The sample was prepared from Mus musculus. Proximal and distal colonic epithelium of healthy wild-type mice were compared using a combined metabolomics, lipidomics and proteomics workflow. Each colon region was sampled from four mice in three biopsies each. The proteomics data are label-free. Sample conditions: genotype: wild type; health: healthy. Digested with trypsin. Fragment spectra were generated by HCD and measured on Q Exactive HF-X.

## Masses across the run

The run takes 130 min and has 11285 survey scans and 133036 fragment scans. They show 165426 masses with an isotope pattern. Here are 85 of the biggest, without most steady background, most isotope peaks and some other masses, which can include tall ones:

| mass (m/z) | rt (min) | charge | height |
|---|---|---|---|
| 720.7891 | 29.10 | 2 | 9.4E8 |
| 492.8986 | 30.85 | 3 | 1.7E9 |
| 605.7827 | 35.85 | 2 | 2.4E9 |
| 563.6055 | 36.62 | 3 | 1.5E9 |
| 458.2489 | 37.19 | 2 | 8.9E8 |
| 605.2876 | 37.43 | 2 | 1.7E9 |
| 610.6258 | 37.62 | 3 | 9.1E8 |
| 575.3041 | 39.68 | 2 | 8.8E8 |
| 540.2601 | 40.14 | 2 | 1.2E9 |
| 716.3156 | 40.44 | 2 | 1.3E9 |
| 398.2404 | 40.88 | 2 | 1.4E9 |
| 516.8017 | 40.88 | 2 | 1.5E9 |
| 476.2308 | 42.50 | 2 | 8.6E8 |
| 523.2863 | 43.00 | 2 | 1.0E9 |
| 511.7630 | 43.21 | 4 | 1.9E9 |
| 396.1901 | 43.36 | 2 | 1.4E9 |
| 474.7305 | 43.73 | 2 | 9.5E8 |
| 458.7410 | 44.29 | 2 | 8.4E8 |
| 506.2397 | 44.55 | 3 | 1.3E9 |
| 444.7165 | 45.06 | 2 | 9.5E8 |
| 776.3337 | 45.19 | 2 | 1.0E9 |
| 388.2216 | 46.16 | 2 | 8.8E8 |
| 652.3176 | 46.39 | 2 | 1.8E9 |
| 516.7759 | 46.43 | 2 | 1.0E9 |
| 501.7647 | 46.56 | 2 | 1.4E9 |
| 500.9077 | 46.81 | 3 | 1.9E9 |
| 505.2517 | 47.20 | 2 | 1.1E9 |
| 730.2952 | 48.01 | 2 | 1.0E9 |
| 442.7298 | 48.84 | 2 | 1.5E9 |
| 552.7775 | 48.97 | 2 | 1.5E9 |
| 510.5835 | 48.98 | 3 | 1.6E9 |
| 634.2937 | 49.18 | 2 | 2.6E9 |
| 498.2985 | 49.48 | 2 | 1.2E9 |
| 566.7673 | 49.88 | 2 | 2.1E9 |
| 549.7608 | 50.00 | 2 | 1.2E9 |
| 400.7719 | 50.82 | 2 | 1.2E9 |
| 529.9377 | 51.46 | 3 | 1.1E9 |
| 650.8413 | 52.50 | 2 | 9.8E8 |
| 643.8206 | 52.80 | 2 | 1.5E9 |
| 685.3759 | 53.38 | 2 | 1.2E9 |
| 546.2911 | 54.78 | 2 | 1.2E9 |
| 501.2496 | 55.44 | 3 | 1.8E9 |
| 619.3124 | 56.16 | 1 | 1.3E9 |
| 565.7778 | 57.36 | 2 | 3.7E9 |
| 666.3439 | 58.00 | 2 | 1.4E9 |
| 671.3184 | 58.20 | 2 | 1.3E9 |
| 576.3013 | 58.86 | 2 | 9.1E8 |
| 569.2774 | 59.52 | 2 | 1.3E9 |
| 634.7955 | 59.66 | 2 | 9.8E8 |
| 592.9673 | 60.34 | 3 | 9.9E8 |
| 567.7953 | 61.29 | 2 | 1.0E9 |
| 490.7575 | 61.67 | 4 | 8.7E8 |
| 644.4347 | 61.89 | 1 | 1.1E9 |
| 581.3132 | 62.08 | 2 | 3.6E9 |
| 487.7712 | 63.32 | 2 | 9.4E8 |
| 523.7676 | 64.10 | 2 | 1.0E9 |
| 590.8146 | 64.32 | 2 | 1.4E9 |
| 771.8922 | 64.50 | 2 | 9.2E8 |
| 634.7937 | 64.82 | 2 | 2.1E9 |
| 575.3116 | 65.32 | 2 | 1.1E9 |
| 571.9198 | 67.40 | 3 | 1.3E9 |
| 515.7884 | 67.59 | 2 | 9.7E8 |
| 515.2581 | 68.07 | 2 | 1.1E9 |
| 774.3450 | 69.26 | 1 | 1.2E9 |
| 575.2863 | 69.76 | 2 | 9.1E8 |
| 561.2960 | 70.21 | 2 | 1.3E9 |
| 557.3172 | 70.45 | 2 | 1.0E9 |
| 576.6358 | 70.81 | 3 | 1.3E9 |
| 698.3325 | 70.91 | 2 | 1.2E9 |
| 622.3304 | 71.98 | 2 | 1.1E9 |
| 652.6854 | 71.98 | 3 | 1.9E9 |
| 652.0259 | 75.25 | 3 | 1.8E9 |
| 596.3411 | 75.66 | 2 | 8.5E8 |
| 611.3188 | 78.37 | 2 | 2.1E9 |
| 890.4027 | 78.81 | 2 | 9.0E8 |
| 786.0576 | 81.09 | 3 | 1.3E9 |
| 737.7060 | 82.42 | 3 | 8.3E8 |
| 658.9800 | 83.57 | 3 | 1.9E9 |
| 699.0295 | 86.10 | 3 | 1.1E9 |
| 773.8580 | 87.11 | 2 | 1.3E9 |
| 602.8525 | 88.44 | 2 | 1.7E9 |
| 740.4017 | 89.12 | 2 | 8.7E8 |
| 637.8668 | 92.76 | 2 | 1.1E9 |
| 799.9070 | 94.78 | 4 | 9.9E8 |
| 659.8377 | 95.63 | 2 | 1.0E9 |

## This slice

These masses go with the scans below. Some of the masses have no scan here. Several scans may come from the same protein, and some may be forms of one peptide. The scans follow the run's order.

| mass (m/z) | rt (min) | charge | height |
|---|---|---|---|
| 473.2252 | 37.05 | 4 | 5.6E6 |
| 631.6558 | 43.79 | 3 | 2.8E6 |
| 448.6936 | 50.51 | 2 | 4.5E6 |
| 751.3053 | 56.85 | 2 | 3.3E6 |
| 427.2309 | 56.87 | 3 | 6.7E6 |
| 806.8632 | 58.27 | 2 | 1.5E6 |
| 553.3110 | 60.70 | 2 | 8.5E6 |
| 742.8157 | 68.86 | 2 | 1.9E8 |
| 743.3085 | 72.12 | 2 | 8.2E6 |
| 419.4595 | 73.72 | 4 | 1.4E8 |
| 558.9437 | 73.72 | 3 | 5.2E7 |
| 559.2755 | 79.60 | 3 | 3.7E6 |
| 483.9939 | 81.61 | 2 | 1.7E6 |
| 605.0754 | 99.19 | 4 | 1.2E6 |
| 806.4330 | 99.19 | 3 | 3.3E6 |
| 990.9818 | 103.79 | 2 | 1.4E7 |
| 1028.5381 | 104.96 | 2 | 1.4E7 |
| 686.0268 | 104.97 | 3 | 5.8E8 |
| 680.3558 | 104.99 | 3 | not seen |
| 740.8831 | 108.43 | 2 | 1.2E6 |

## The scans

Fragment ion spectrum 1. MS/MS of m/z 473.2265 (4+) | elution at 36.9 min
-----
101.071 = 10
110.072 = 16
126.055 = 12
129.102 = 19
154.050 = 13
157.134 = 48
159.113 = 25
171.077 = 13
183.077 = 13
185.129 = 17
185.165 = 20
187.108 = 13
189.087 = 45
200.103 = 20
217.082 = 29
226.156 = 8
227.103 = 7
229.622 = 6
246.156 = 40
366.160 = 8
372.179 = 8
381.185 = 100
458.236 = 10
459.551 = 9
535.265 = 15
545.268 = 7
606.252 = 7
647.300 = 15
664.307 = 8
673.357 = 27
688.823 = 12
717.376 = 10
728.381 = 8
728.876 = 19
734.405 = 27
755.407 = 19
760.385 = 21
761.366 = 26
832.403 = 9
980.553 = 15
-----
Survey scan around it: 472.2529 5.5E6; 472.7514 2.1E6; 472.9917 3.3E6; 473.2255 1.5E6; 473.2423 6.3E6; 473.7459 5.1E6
Sequences that fit:
* AIEEAPSVHHVNPSC[+57.0215]KD (60%)
Protein: Prostaglandin E synthase 2 (Ptges2, Q8BWM0), if the peptide is right
What each peak is:
* 606.252 = y5
* 688.823 = y12^2
* 459.551 = y12^3
* 185.129 = b2
* 157.134 = a2
* 110.072 = immonium H

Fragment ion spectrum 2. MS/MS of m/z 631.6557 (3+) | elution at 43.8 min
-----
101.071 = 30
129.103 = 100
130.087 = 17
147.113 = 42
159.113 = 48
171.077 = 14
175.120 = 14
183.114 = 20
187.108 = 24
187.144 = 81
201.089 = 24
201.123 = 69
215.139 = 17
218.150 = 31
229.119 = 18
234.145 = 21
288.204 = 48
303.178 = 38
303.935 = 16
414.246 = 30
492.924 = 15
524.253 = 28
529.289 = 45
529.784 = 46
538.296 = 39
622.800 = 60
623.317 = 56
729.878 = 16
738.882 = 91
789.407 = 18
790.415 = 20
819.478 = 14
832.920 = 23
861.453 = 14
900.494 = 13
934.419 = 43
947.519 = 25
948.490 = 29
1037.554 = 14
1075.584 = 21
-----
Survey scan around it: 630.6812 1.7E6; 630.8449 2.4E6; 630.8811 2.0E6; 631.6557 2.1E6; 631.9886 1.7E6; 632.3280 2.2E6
Sequences that fit:
* EVSTPQDVHTTQGVPAAR (90%)
Protein: Intermembrane lipid transfer protein VPS13C (Vps13c, Q8BX70)
What each peak is:
* 175.120 = y1
* 414.246 = y4
* 900.494 = y9
* 1037.554 = y10
* 738.882 = y14^2
* 789.407 = y15^2
* 832.920 = y16^2
* 229.119 = b2
* 729.878 = y14-H2O^2
* 201.123 = a2
* 101.071 = immonium Q

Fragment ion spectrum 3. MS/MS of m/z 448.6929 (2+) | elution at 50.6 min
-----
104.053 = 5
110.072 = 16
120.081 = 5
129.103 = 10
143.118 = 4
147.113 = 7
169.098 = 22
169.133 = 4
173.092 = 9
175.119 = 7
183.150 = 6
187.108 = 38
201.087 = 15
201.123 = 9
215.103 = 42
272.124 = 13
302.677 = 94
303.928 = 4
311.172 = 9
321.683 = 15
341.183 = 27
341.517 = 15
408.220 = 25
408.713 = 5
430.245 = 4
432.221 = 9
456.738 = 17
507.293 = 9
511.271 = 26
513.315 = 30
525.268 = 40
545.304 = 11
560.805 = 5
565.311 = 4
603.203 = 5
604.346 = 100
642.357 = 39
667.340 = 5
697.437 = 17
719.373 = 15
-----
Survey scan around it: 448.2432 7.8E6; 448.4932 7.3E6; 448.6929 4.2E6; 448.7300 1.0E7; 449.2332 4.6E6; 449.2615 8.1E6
Sequences that fit:
* C[+39.9949]GMDRFK (35%)
Protein: Galectin-4 (Lgals4, Q8K419) (or a close relative), if the peptide is right
What each peak is:
* 147.113 = y1
* 565.311 = y4
* 603.203 = b5
* 129.103 = y1-H2O
* 104.053 = immonium M
* 120.081 = immonium F

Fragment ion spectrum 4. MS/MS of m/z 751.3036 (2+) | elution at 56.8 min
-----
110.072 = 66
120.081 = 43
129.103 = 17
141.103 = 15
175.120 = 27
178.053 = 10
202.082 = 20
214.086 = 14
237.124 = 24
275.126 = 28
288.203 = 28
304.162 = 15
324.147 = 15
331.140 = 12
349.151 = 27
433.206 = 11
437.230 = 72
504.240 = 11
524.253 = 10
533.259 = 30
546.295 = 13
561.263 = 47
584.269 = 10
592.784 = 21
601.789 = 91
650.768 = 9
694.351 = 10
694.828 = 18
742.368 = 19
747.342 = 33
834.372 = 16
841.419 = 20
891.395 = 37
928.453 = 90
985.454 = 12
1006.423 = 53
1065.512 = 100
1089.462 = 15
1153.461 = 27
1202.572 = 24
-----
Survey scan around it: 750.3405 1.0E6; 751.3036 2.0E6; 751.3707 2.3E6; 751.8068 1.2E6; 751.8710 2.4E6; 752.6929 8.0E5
Sequences that fit:
* NSFM[+15.9949]N[+0.9840]GSWGAEER (99%)
Protein: Galectin-4 (Lgals4, Q8K419)
What each peak is:
* 175.120 = y1
* 304.162 = y2
* 433.206 = y3
* 504.240 = y4
* 561.263 = y5
* 747.342 = y6
* 834.372 = y7
* 891.395 = y8
* 1006.423 = y9
* 1153.461 = y10
* 650.768 = y11^2
* 202.082 = b2
* 349.151 = b3
* 1089.462 = y10-CH4SO
* 331.140 = b3-H2O
* 120.081 = immonium F

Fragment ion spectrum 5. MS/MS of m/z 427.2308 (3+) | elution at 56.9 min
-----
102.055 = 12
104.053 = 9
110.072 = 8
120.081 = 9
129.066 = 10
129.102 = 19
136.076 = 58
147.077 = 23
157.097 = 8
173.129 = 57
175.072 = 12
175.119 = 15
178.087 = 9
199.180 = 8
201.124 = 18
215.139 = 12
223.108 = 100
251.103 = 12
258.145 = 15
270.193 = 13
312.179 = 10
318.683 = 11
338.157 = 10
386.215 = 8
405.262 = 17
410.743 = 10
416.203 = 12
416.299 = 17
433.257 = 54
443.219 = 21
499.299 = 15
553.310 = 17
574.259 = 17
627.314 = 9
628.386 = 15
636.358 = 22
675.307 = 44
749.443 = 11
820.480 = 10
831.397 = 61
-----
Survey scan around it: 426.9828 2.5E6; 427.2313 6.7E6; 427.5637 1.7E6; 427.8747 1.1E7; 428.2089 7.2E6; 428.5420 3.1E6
Sequences that fit:
* SSGDIALHLNPR (99%)
Protein: Galectin-4 (Lgals4, Q8K419)
What each peak is:
* 175.119 = y1
* 386.215 = y3
* 499.299 = y4
* 636.358 = y5
* 318.683 = y5^2
* 749.443 = y6
* 820.480 = y7
* 410.743 = y7^2
* 553.310 = y10^2
* 175.072 = b2
* 147.077 = a2
* 110.072 = immonium H

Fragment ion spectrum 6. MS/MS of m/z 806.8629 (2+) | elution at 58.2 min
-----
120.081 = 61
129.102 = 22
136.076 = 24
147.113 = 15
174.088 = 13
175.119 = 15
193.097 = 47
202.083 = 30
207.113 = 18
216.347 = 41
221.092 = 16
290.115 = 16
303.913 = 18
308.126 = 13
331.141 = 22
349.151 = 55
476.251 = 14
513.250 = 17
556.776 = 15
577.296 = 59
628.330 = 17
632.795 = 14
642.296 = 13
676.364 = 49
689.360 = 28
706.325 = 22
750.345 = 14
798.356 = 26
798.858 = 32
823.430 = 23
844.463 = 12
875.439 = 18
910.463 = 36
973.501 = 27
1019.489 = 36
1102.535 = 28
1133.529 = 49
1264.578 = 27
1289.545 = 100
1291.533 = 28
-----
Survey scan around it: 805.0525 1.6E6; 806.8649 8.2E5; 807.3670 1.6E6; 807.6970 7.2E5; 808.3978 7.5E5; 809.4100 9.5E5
Relative to scan 4, this peptide measures about 111.12 Da heavier. The peaks in common include scan 4's b2 and b3. Moved by the same mass, divided by the ion's charge: scan 4's y10 to 1264.578 (y11 here), y11^2 to 706.325 (y12^2 here).
Sequences that fit:
* NSFMNGSWGAEERK (99%)
Protein: Galectin-4 (Lgals4, Q8K419)
What each peak is:
* 147.113 = y1
* 689.360 = y6
* 875.439 = y7
* 1019.489 = y9
* 1133.529 = y10
* 1264.578 = y11
* 632.795 = y11^2
* 706.325 = y12^2
* 202.083 = b2
* 349.151 = b3
* 129.102 = y1-H2O
* 331.141 = b3-H2O
* 174.088 = a2
* 798.356 = precursor-NH3^2
* 120.081 = immonium F
* 798.858 = precursor-NH3^2 iso1

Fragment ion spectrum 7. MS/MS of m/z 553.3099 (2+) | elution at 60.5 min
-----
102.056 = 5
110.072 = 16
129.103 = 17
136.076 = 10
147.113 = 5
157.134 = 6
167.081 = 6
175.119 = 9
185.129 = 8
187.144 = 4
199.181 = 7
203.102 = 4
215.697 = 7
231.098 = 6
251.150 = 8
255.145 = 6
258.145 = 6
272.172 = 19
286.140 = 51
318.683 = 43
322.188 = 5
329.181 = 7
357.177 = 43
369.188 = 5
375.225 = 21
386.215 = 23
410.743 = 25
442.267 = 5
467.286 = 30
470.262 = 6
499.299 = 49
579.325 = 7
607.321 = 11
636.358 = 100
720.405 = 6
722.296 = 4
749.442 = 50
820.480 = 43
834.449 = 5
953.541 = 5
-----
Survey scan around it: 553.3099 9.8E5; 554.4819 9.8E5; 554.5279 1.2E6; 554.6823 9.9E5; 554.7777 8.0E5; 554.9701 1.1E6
Compared with scan 5, this peptide measures about 174.07 Da lighter. Recurring here: scan 5's y1, y3, y4, y5, y5^2, y6, y7 and y7^2.
Sequences that fit:
* GDIALHLNPR (99%)
Protein: Galectin-4 (Lgals4, Q8K419)
What each peak is:
* 175.119 = y1
* 272.172 = y2
* 386.215 = y3
* 499.299 = y4
* 636.358 = y5
* 318.683 = y5^2
* 749.442 = y6
* 375.225 = y6^2
* 820.480 = y7
* 410.743 = y7^2
* 467.286 = y8^2
* 286.140 = b3
* 357.177 = b4
* 470.262 = b5
* 607.321 = b6
* 720.405 = b7
* 834.449 = b8
* 255.145 = y2-NH3
* 369.188 = y3-NH3
* 258.145 = a3
* 329.181 = a4
* 442.267 = a5
* 579.325 = a6
* 157.134 = int. IA-CO
* 185.129 = int. IA
* 251.150 = int. LH
* 322.188 = int. ALH
* 110.072 = immonium H

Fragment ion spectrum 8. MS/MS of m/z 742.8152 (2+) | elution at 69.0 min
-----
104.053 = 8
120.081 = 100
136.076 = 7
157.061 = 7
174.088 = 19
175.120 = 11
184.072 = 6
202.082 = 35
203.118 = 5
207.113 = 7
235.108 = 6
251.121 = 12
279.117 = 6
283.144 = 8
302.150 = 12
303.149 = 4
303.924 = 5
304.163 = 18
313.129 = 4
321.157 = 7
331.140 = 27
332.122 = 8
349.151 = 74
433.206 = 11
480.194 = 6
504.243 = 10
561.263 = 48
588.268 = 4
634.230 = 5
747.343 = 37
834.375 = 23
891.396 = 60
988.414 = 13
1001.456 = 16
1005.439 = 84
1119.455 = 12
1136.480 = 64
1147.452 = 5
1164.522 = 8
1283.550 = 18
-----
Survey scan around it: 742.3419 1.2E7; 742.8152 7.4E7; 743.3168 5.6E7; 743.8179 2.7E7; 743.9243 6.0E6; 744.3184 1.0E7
Compared with scan 6, the neutral mass is about 128.10 Da lighter. Shared peaks include that scan's b2 and b3. Moved by the same mass: that scan's y6 to 561.263 (y5 here), y7 to 747.343 (y6 here), y9 to 891.396 (y8 here), y10 to 1005.439 (y9 here), y11 to 1136.480 (y10 here).
Sequences that fit:
* NSFMNGSWGAEER (99%)
Protein: Galectin-4 (Lgals4, Q8K419)
What each peak is:
* 175.120 = y1
* 304.163 = y2
* 433.206 = y3
* 504.243 = y4
* 561.263 = y5
* 747.343 = y6
* 834.375 = y7
* 891.396 = y8
* 1005.439 = y9
* 1136.480 = y10
* 1283.550 = y11
* 202.082 = b2
* 349.151 = b3
* 480.194 = b4
* 988.414 = y9-NH3
* 1119.455 = y10-NH3
* 184.072 = b2-H2O
* 331.140 = b3-H2O
* 332.122 = b3-NH3
* 634.230 = b6-NH3
* 174.088 = a2
* 321.157 = a3
* 207.113 = int. SF-CO
* 235.108 = int. SF
* 251.121 = int. FM-CO
* 279.117 = int. FM
* 104.053 = immonium M
* 120.081 = immonium F

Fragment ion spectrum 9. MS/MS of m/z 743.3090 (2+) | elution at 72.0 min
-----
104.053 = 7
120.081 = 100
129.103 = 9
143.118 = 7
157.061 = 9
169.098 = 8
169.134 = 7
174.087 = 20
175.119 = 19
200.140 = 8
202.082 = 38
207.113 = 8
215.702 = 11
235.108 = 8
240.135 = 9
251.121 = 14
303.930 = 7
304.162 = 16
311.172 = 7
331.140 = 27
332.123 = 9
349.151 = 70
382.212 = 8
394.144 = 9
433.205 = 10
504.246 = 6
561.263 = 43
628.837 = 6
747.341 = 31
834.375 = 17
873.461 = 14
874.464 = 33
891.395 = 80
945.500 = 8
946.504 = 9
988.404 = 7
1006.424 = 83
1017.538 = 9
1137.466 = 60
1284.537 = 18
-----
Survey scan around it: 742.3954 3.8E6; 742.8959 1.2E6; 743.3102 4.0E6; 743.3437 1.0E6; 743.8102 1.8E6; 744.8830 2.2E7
Relative to scan 8, the neutral mass is about 0.99 Da heavier. Recurring here: that scan's y1, y2, y3, y4, y5, y6, y7 and y8. Shifted by that mass: scan 8's y9 to 1006.424, y10 to 1137.466, y11 to 1284.537.
Sequences that fit:
* NSFMN[+0.9840]GSWGAEER (99%)
Protein: Galectin-4 (Lgals4, Q8K419)
What each peak is:
* 175.119 = y1
* 304.162 = y2
* 433.205 = y3
* 504.246 = y4
* 561.263 = y5
* 747.341 = y6
* 834.375 = y7
* 891.395 = y8
* 1006.424 = y9
* 1137.466 = y10
* 1284.537 = y11
* 202.082 = b2
* 349.151 = b3
* 988.404 = y9-H2O
* 331.140 = b3-H2O
* 332.123 = b3-NH3
* 174.087 = a2
* 207.113 = int. SF-CO
* 235.108 = int. SF
* 394.144 = int. FMN[+0.9840]
* 104.053 = immonium M
* 120.081 = immonium F

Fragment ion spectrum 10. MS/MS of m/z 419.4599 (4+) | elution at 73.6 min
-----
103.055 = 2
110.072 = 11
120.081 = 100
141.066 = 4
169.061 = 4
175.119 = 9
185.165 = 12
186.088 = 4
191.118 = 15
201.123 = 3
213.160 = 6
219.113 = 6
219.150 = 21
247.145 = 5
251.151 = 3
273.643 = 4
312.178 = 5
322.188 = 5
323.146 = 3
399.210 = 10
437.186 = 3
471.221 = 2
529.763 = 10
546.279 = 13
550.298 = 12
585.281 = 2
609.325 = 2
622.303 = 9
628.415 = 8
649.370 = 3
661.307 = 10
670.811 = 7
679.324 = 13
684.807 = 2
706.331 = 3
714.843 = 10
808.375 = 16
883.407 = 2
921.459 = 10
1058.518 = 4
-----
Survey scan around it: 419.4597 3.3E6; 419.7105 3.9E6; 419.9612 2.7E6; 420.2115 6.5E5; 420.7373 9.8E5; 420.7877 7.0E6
Sequences that fit:
* VFANGQHLFDFSHR (99%)
Protein: Galectin-4 (Lgals4, Q8K419)
What each peak is:
* 175.119 = y1
* 312.178 = y2
* 399.210 = y3
* 546.279 = y4
* 273.643 = y4^2
* 661.307 = y5
* 808.375 = y6
* 921.459 = y7
* 1058.518 = y8
* 529.763 = y8^2
* 622.303 = y10^2
* 679.324 = y11^2
* 714.843 = y12^2
* 247.145 = b2
* 585.281 = y9-NH3^2
* 670.811 = y11-NH3^2
* 706.331 = y12-NH3^2
* 219.150 = a2
* 186.088 = int. AN
* 191.118 = int. FA-CO
* 219.113 = int. FA
* 251.151 = int. HL
* 323.146 = int. GQH
* 110.072 = immonium H
* 120.081 = immonium F

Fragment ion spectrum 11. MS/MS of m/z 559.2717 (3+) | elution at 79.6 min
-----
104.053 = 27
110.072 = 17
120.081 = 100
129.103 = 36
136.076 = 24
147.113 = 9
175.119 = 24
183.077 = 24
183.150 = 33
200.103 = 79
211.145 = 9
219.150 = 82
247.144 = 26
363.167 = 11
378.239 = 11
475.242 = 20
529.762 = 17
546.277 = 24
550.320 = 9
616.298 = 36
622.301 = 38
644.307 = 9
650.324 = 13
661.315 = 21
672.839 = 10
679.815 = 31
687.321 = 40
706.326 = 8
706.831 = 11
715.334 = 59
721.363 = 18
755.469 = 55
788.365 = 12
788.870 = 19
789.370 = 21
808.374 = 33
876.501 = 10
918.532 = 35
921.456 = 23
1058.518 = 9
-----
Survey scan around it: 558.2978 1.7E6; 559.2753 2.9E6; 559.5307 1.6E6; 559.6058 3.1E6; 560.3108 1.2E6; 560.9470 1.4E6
Compared with scan 10, the neutral mass is about 0.98 Da heavier. Recurring here: that scan's b2, y1, y4, y6, y7, y8, y8^2 and y10^2. Moved by the same mass, divided by the ion's charge: that scan's y11^2 to 679.815, y12^2 to 715.334.
Sequences that fit:
* VFAN[+0.9840]GQHLFDFSHR (99%)
Protein: Galectin-4 (Lgals4, Q8K419)
What each peak is:
* 175.119 = y1
* 546.277 = y4
* 808.374 = y6
* 921.456 = y7
* 1058.518 = y8
* 529.762 = y8^2
* 622.301 = y10^2
* 679.815 = y11^2
* 715.334 = y12^2
* 788.870 = y13^2
* 247.144 = b2
* 706.326 = y12-H2O^2
* 219.150 = a2
* 110.072 = immonium H
* 120.081 = immonium F
* 706.831 = y12-H2O^2 iso1
* 789.370 = y13^2 iso1

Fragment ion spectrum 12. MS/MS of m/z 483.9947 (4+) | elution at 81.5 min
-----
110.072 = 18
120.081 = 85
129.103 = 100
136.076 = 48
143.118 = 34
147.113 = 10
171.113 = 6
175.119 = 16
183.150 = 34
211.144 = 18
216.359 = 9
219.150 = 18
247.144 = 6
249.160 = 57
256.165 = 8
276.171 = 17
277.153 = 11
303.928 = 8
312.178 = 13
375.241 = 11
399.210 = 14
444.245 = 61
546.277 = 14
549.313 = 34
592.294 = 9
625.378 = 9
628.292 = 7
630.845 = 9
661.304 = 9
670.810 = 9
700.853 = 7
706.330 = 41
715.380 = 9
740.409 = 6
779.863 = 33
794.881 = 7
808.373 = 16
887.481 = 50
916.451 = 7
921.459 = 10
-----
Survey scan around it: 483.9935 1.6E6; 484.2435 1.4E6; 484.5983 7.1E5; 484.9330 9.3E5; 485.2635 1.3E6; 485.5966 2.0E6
Sequences that fit:
* FKVFAN[-17.0265]GQHLFDFSHR (45%)
* FKVFANGQ[-17.0265]HLFDFSHR (30%)
Positional isomers that this scan does not fully resolve.
Protein: Galectin-4 (Lgals4, Q8K419), if the peptide is right
What each peak is (first sequence):
* 175.119 = y1
* 312.178 = y2
* 399.210 = y3
* 546.277 = y4
* 661.304 = y5
* 808.373 = y6
* 921.459 = y7
* 670.810 = y11^2
* 706.330 = y12^2
* 779.863 = y13^2
* 276.171 = b2
* 375.241 = b3
* 110.072 = immonium H
* 120.081 = immonium F

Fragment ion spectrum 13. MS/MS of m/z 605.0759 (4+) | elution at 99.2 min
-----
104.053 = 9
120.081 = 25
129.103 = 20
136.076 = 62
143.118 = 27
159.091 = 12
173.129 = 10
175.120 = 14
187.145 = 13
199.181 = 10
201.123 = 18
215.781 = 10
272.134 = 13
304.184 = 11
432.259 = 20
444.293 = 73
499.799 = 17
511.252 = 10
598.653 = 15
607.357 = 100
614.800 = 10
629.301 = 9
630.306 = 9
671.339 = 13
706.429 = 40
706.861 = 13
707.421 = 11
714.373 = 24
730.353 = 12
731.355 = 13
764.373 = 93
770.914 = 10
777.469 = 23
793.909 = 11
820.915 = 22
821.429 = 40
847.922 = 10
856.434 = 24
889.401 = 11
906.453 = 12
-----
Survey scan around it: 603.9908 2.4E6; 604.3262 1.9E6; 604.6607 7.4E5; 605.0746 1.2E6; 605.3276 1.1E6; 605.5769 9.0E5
Sequences that fit:
* DRPFMGGQKPNLADLAVYGVLR (99%)
Protein: Prostaglandin E synthase 2 (Ptges2, Q8BWM0)
What each peak is:
* 175.120 = y1
* 444.293 = y4
* 607.357 = y5
* 304.184 = y5^2
* 706.429 = y6
* 777.469 = y7
* 272.134 = b2
* 889.401 = b8
* 614.800 = b11^2
* 671.339 = b12^2
* 706.861 = b13^2
* 764.373 = b14^2
* 820.915 = b15^2
* 856.434 = b16^2
* 847.922 = b16-NH3^2
* 511.252 = int. PNLAD
* 104.053 = immonium M
* 120.081 = immonium F
* 136.076 = immonium Y

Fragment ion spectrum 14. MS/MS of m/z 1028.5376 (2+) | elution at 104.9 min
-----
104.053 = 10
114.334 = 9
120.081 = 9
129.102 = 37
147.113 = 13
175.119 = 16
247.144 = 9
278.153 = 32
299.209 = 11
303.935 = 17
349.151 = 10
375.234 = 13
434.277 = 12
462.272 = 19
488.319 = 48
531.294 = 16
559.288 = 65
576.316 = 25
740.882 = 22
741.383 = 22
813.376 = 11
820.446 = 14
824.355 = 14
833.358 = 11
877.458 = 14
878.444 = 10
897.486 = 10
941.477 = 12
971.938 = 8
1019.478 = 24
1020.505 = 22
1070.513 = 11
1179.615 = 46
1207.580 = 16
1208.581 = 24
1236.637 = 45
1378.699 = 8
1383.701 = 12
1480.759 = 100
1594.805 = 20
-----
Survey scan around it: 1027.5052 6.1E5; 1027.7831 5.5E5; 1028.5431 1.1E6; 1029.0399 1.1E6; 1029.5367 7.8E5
Sequences that fit:
* KVAYNPFGPGQFFDLSIR (99%)
Protein: Galectin-4 (Lgals4, Q8K419)
What each peak is:
* 175.119 = y1
* 375.234 = y3
* 488.319 = y4
* 897.486 = y7
* 1179.615 = y10
* 1236.637 = y11
* 1383.701 = y12
* 1480.759 = y13
* 740.882 = y13^2
* 1594.805 = y14
* 299.209 = b3
* 462.272 = b4
* 576.316 = b5
* 877.458 = b8
* 941.477 = b17^2
* 559.288 = b5-NH3
* 434.277 = a4
* 349.151 = int. AYN
* 120.081 = immonium F
* 741.383 = y13^2 iso1

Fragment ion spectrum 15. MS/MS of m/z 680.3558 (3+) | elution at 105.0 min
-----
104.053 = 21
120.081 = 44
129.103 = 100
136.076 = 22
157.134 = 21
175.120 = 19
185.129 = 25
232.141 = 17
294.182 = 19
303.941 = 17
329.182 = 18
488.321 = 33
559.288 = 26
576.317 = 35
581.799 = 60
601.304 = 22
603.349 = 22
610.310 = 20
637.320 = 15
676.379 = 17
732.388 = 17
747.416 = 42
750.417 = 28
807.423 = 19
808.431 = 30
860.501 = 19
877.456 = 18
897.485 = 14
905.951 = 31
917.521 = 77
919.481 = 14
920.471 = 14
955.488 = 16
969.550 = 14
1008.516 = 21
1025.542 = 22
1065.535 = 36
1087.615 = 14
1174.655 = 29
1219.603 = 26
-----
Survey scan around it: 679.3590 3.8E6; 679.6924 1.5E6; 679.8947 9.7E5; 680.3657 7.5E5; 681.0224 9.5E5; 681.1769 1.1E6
Against scan 14, this peptide measures about 17.02 Da lighter. Shared peaks include that scan's b5, b8, y1, y4 and y7. Shifted by that mass: that scan's y11 to 1219.603.
Sequences that fit:
* KVAYNPFGPGQ[-17.0265]FFDLSIR (70%)
Protein: Galectin-4 (Lgals4, Q8K419), if the peptide is right
What each peak is:
* 175.120 = y1
* 488.321 = y4
* 603.349 = y5
* 750.417 = y6
* 897.485 = y7
* 1008.516 = y8
* 1065.535 = y9
* 581.799 = y10^2
* 1219.603 = y11
* 610.310 = y11^2
* 576.317 = b5
* 877.456 = b8
* 601.304 = y11-H2O^2
* 559.288 = b5-NH3
* 120.081 = immonium F
* 136.076 = immonium Y

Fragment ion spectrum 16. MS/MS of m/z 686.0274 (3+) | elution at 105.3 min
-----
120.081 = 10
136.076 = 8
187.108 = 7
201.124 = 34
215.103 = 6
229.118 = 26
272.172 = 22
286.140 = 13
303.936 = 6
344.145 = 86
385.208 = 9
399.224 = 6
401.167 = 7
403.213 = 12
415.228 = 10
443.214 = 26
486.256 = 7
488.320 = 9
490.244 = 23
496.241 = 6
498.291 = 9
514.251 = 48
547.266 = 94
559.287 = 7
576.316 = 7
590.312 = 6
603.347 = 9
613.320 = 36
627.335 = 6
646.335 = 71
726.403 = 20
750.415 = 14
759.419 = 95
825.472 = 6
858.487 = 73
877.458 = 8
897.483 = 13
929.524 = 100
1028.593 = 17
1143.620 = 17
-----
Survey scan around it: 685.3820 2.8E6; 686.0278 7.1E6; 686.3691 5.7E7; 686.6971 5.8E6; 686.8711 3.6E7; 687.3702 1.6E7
The same neutral mass as scan 14, at another charge and at about the same time. Shared peaks include scan 14's b5, b8, y4 and y7.
Sequences that fit:
* KVAYNPFGPGQFFDLSIR (90%)
Protein: Galectin-4 (Lgals4, Q8K419)
What each peak is:
* 488.320 = y4
* 603.347 = y5
* 750.415 = y6
* 897.483 = y7
* 590.312 = y10^2
* 576.316 = b5
* 877.458 = b8
* 559.287 = b5-NH3
* 120.081 = immonium F
* 136.076 = immonium Y
Likely co-fragmented peptide: DLDVAVLVGSMPR [z=2] - b2 229.118, y2 272.172, b3 344.145, y3 403.213, b4 443.214, y4 490.244, b5 514.251, y5 547.266, b6 613.320, y6 646.335, b7 726.403, y7 759.419, b8 825.472, y8 858.487, y9 929.524, y10 1028.593, y11 1143.620

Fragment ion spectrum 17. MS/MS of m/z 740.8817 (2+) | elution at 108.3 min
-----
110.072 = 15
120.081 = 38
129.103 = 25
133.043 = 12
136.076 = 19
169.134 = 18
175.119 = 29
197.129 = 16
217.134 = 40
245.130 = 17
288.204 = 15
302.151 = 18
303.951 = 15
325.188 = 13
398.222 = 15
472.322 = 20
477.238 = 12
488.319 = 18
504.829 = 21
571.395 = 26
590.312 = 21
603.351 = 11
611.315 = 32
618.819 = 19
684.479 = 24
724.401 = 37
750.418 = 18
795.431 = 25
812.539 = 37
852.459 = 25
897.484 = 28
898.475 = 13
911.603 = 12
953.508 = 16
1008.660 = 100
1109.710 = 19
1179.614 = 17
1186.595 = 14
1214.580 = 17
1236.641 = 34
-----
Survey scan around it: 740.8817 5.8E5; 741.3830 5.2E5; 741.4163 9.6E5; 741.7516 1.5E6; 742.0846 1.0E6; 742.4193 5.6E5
Against scan 16, this peptide measures about 575.31 Da lighter. The peaks in common include scan 16's y4, y5, y6, y7 and y10^2. Moved by the same mass: that scan's b8 to 302.151 (b3 here).
Sequences that fit:
* PFGPGQFFDLSIR (99%)
Protein: Galectin-4 (Lgals4, Q8K419) (or a close relative)
What each peak is:
* 175.119 = y1
* 288.204 = y2
* 488.319 = y4
* 603.351 = y5
* 750.418 = y6
* 897.484 = y7
* 1179.614 = y10
* 590.312 = y10^2
* 1236.641 = y11
* 618.819 = y11^2
* 245.130 = b2
* 302.151 = b3
* 217.134 = a2
* 120.081 = immonium F

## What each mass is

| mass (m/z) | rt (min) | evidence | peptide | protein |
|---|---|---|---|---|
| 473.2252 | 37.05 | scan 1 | AIEEAPSVHHVNPSC[+57.0215]KD (uncertain) | Ptges2, if the peptide is right |
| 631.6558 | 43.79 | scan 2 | EVSTPQDVHTTQGVPAAR | Vps13c |
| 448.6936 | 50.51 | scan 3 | C[+39.9949]GMDRFK (only a guess) | Lgals4 (or a close relative), if the peptide is right |
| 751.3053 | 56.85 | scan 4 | NSFM[+15.9949]N[+0.9840]GSWGAEER | Lgals4 |
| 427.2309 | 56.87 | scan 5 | SSGDIALHLNPR | Lgals4 |
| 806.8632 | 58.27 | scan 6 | NSFMNGSWGAEERK | Lgals4 |
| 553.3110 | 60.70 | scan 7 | GDIALHLNPR | Lgals4 |
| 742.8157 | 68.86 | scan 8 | NSFMNGSWGAEER | Lgals4 |
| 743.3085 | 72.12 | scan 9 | NSFMN[+0.9840]GSWGAEER | Lgals4 |
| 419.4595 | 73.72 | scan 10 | VFANGQHLFDFSHR | Lgals4 |
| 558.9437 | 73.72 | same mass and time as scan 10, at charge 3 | VFANGQHLFDFSHR | Lgals4 |
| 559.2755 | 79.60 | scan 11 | VFAN[+0.9840]GQHLFDFSHR | Lgals4 |
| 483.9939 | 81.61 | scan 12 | FKVFAN[-17.0265]GQHLFDFSHR (only a guess) | Lgals4, if the peptide is right |
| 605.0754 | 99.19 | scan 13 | DRPFMGGQKPNLADLAVYGVLR | Ptges2 |
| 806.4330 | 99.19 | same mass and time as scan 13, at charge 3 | DRPFMGGQKPNLADLAVYGVLR | Ptges2 |
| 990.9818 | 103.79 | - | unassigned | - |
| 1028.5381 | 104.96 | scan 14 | KVAYNPFGPGQFFDLSIR | Lgals4 |
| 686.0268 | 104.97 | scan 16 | KVAYNPFGPGQFFDLSIR | Lgals4 |
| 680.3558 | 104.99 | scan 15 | KVAYNPFGPGQ[-17.0265]FFDLSIR (uncertain) | Lgals4, if the peptide is right |
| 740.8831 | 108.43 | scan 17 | PFGPGQFFDLSIR | Lgals4 (or a close relative) |

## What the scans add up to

- Scans 4, 5, 6, 7, 8, 9, 10, 11, 14, 16 and 17: 7 peptides of Galectin-4 (Lgals4, Q8K419). These scans cover residues 233-244, 252-282 and 290-303 of its 326 residues. 1 of the peptides could also come from a close relative. Scans 3, 12 and 15 may belong here too.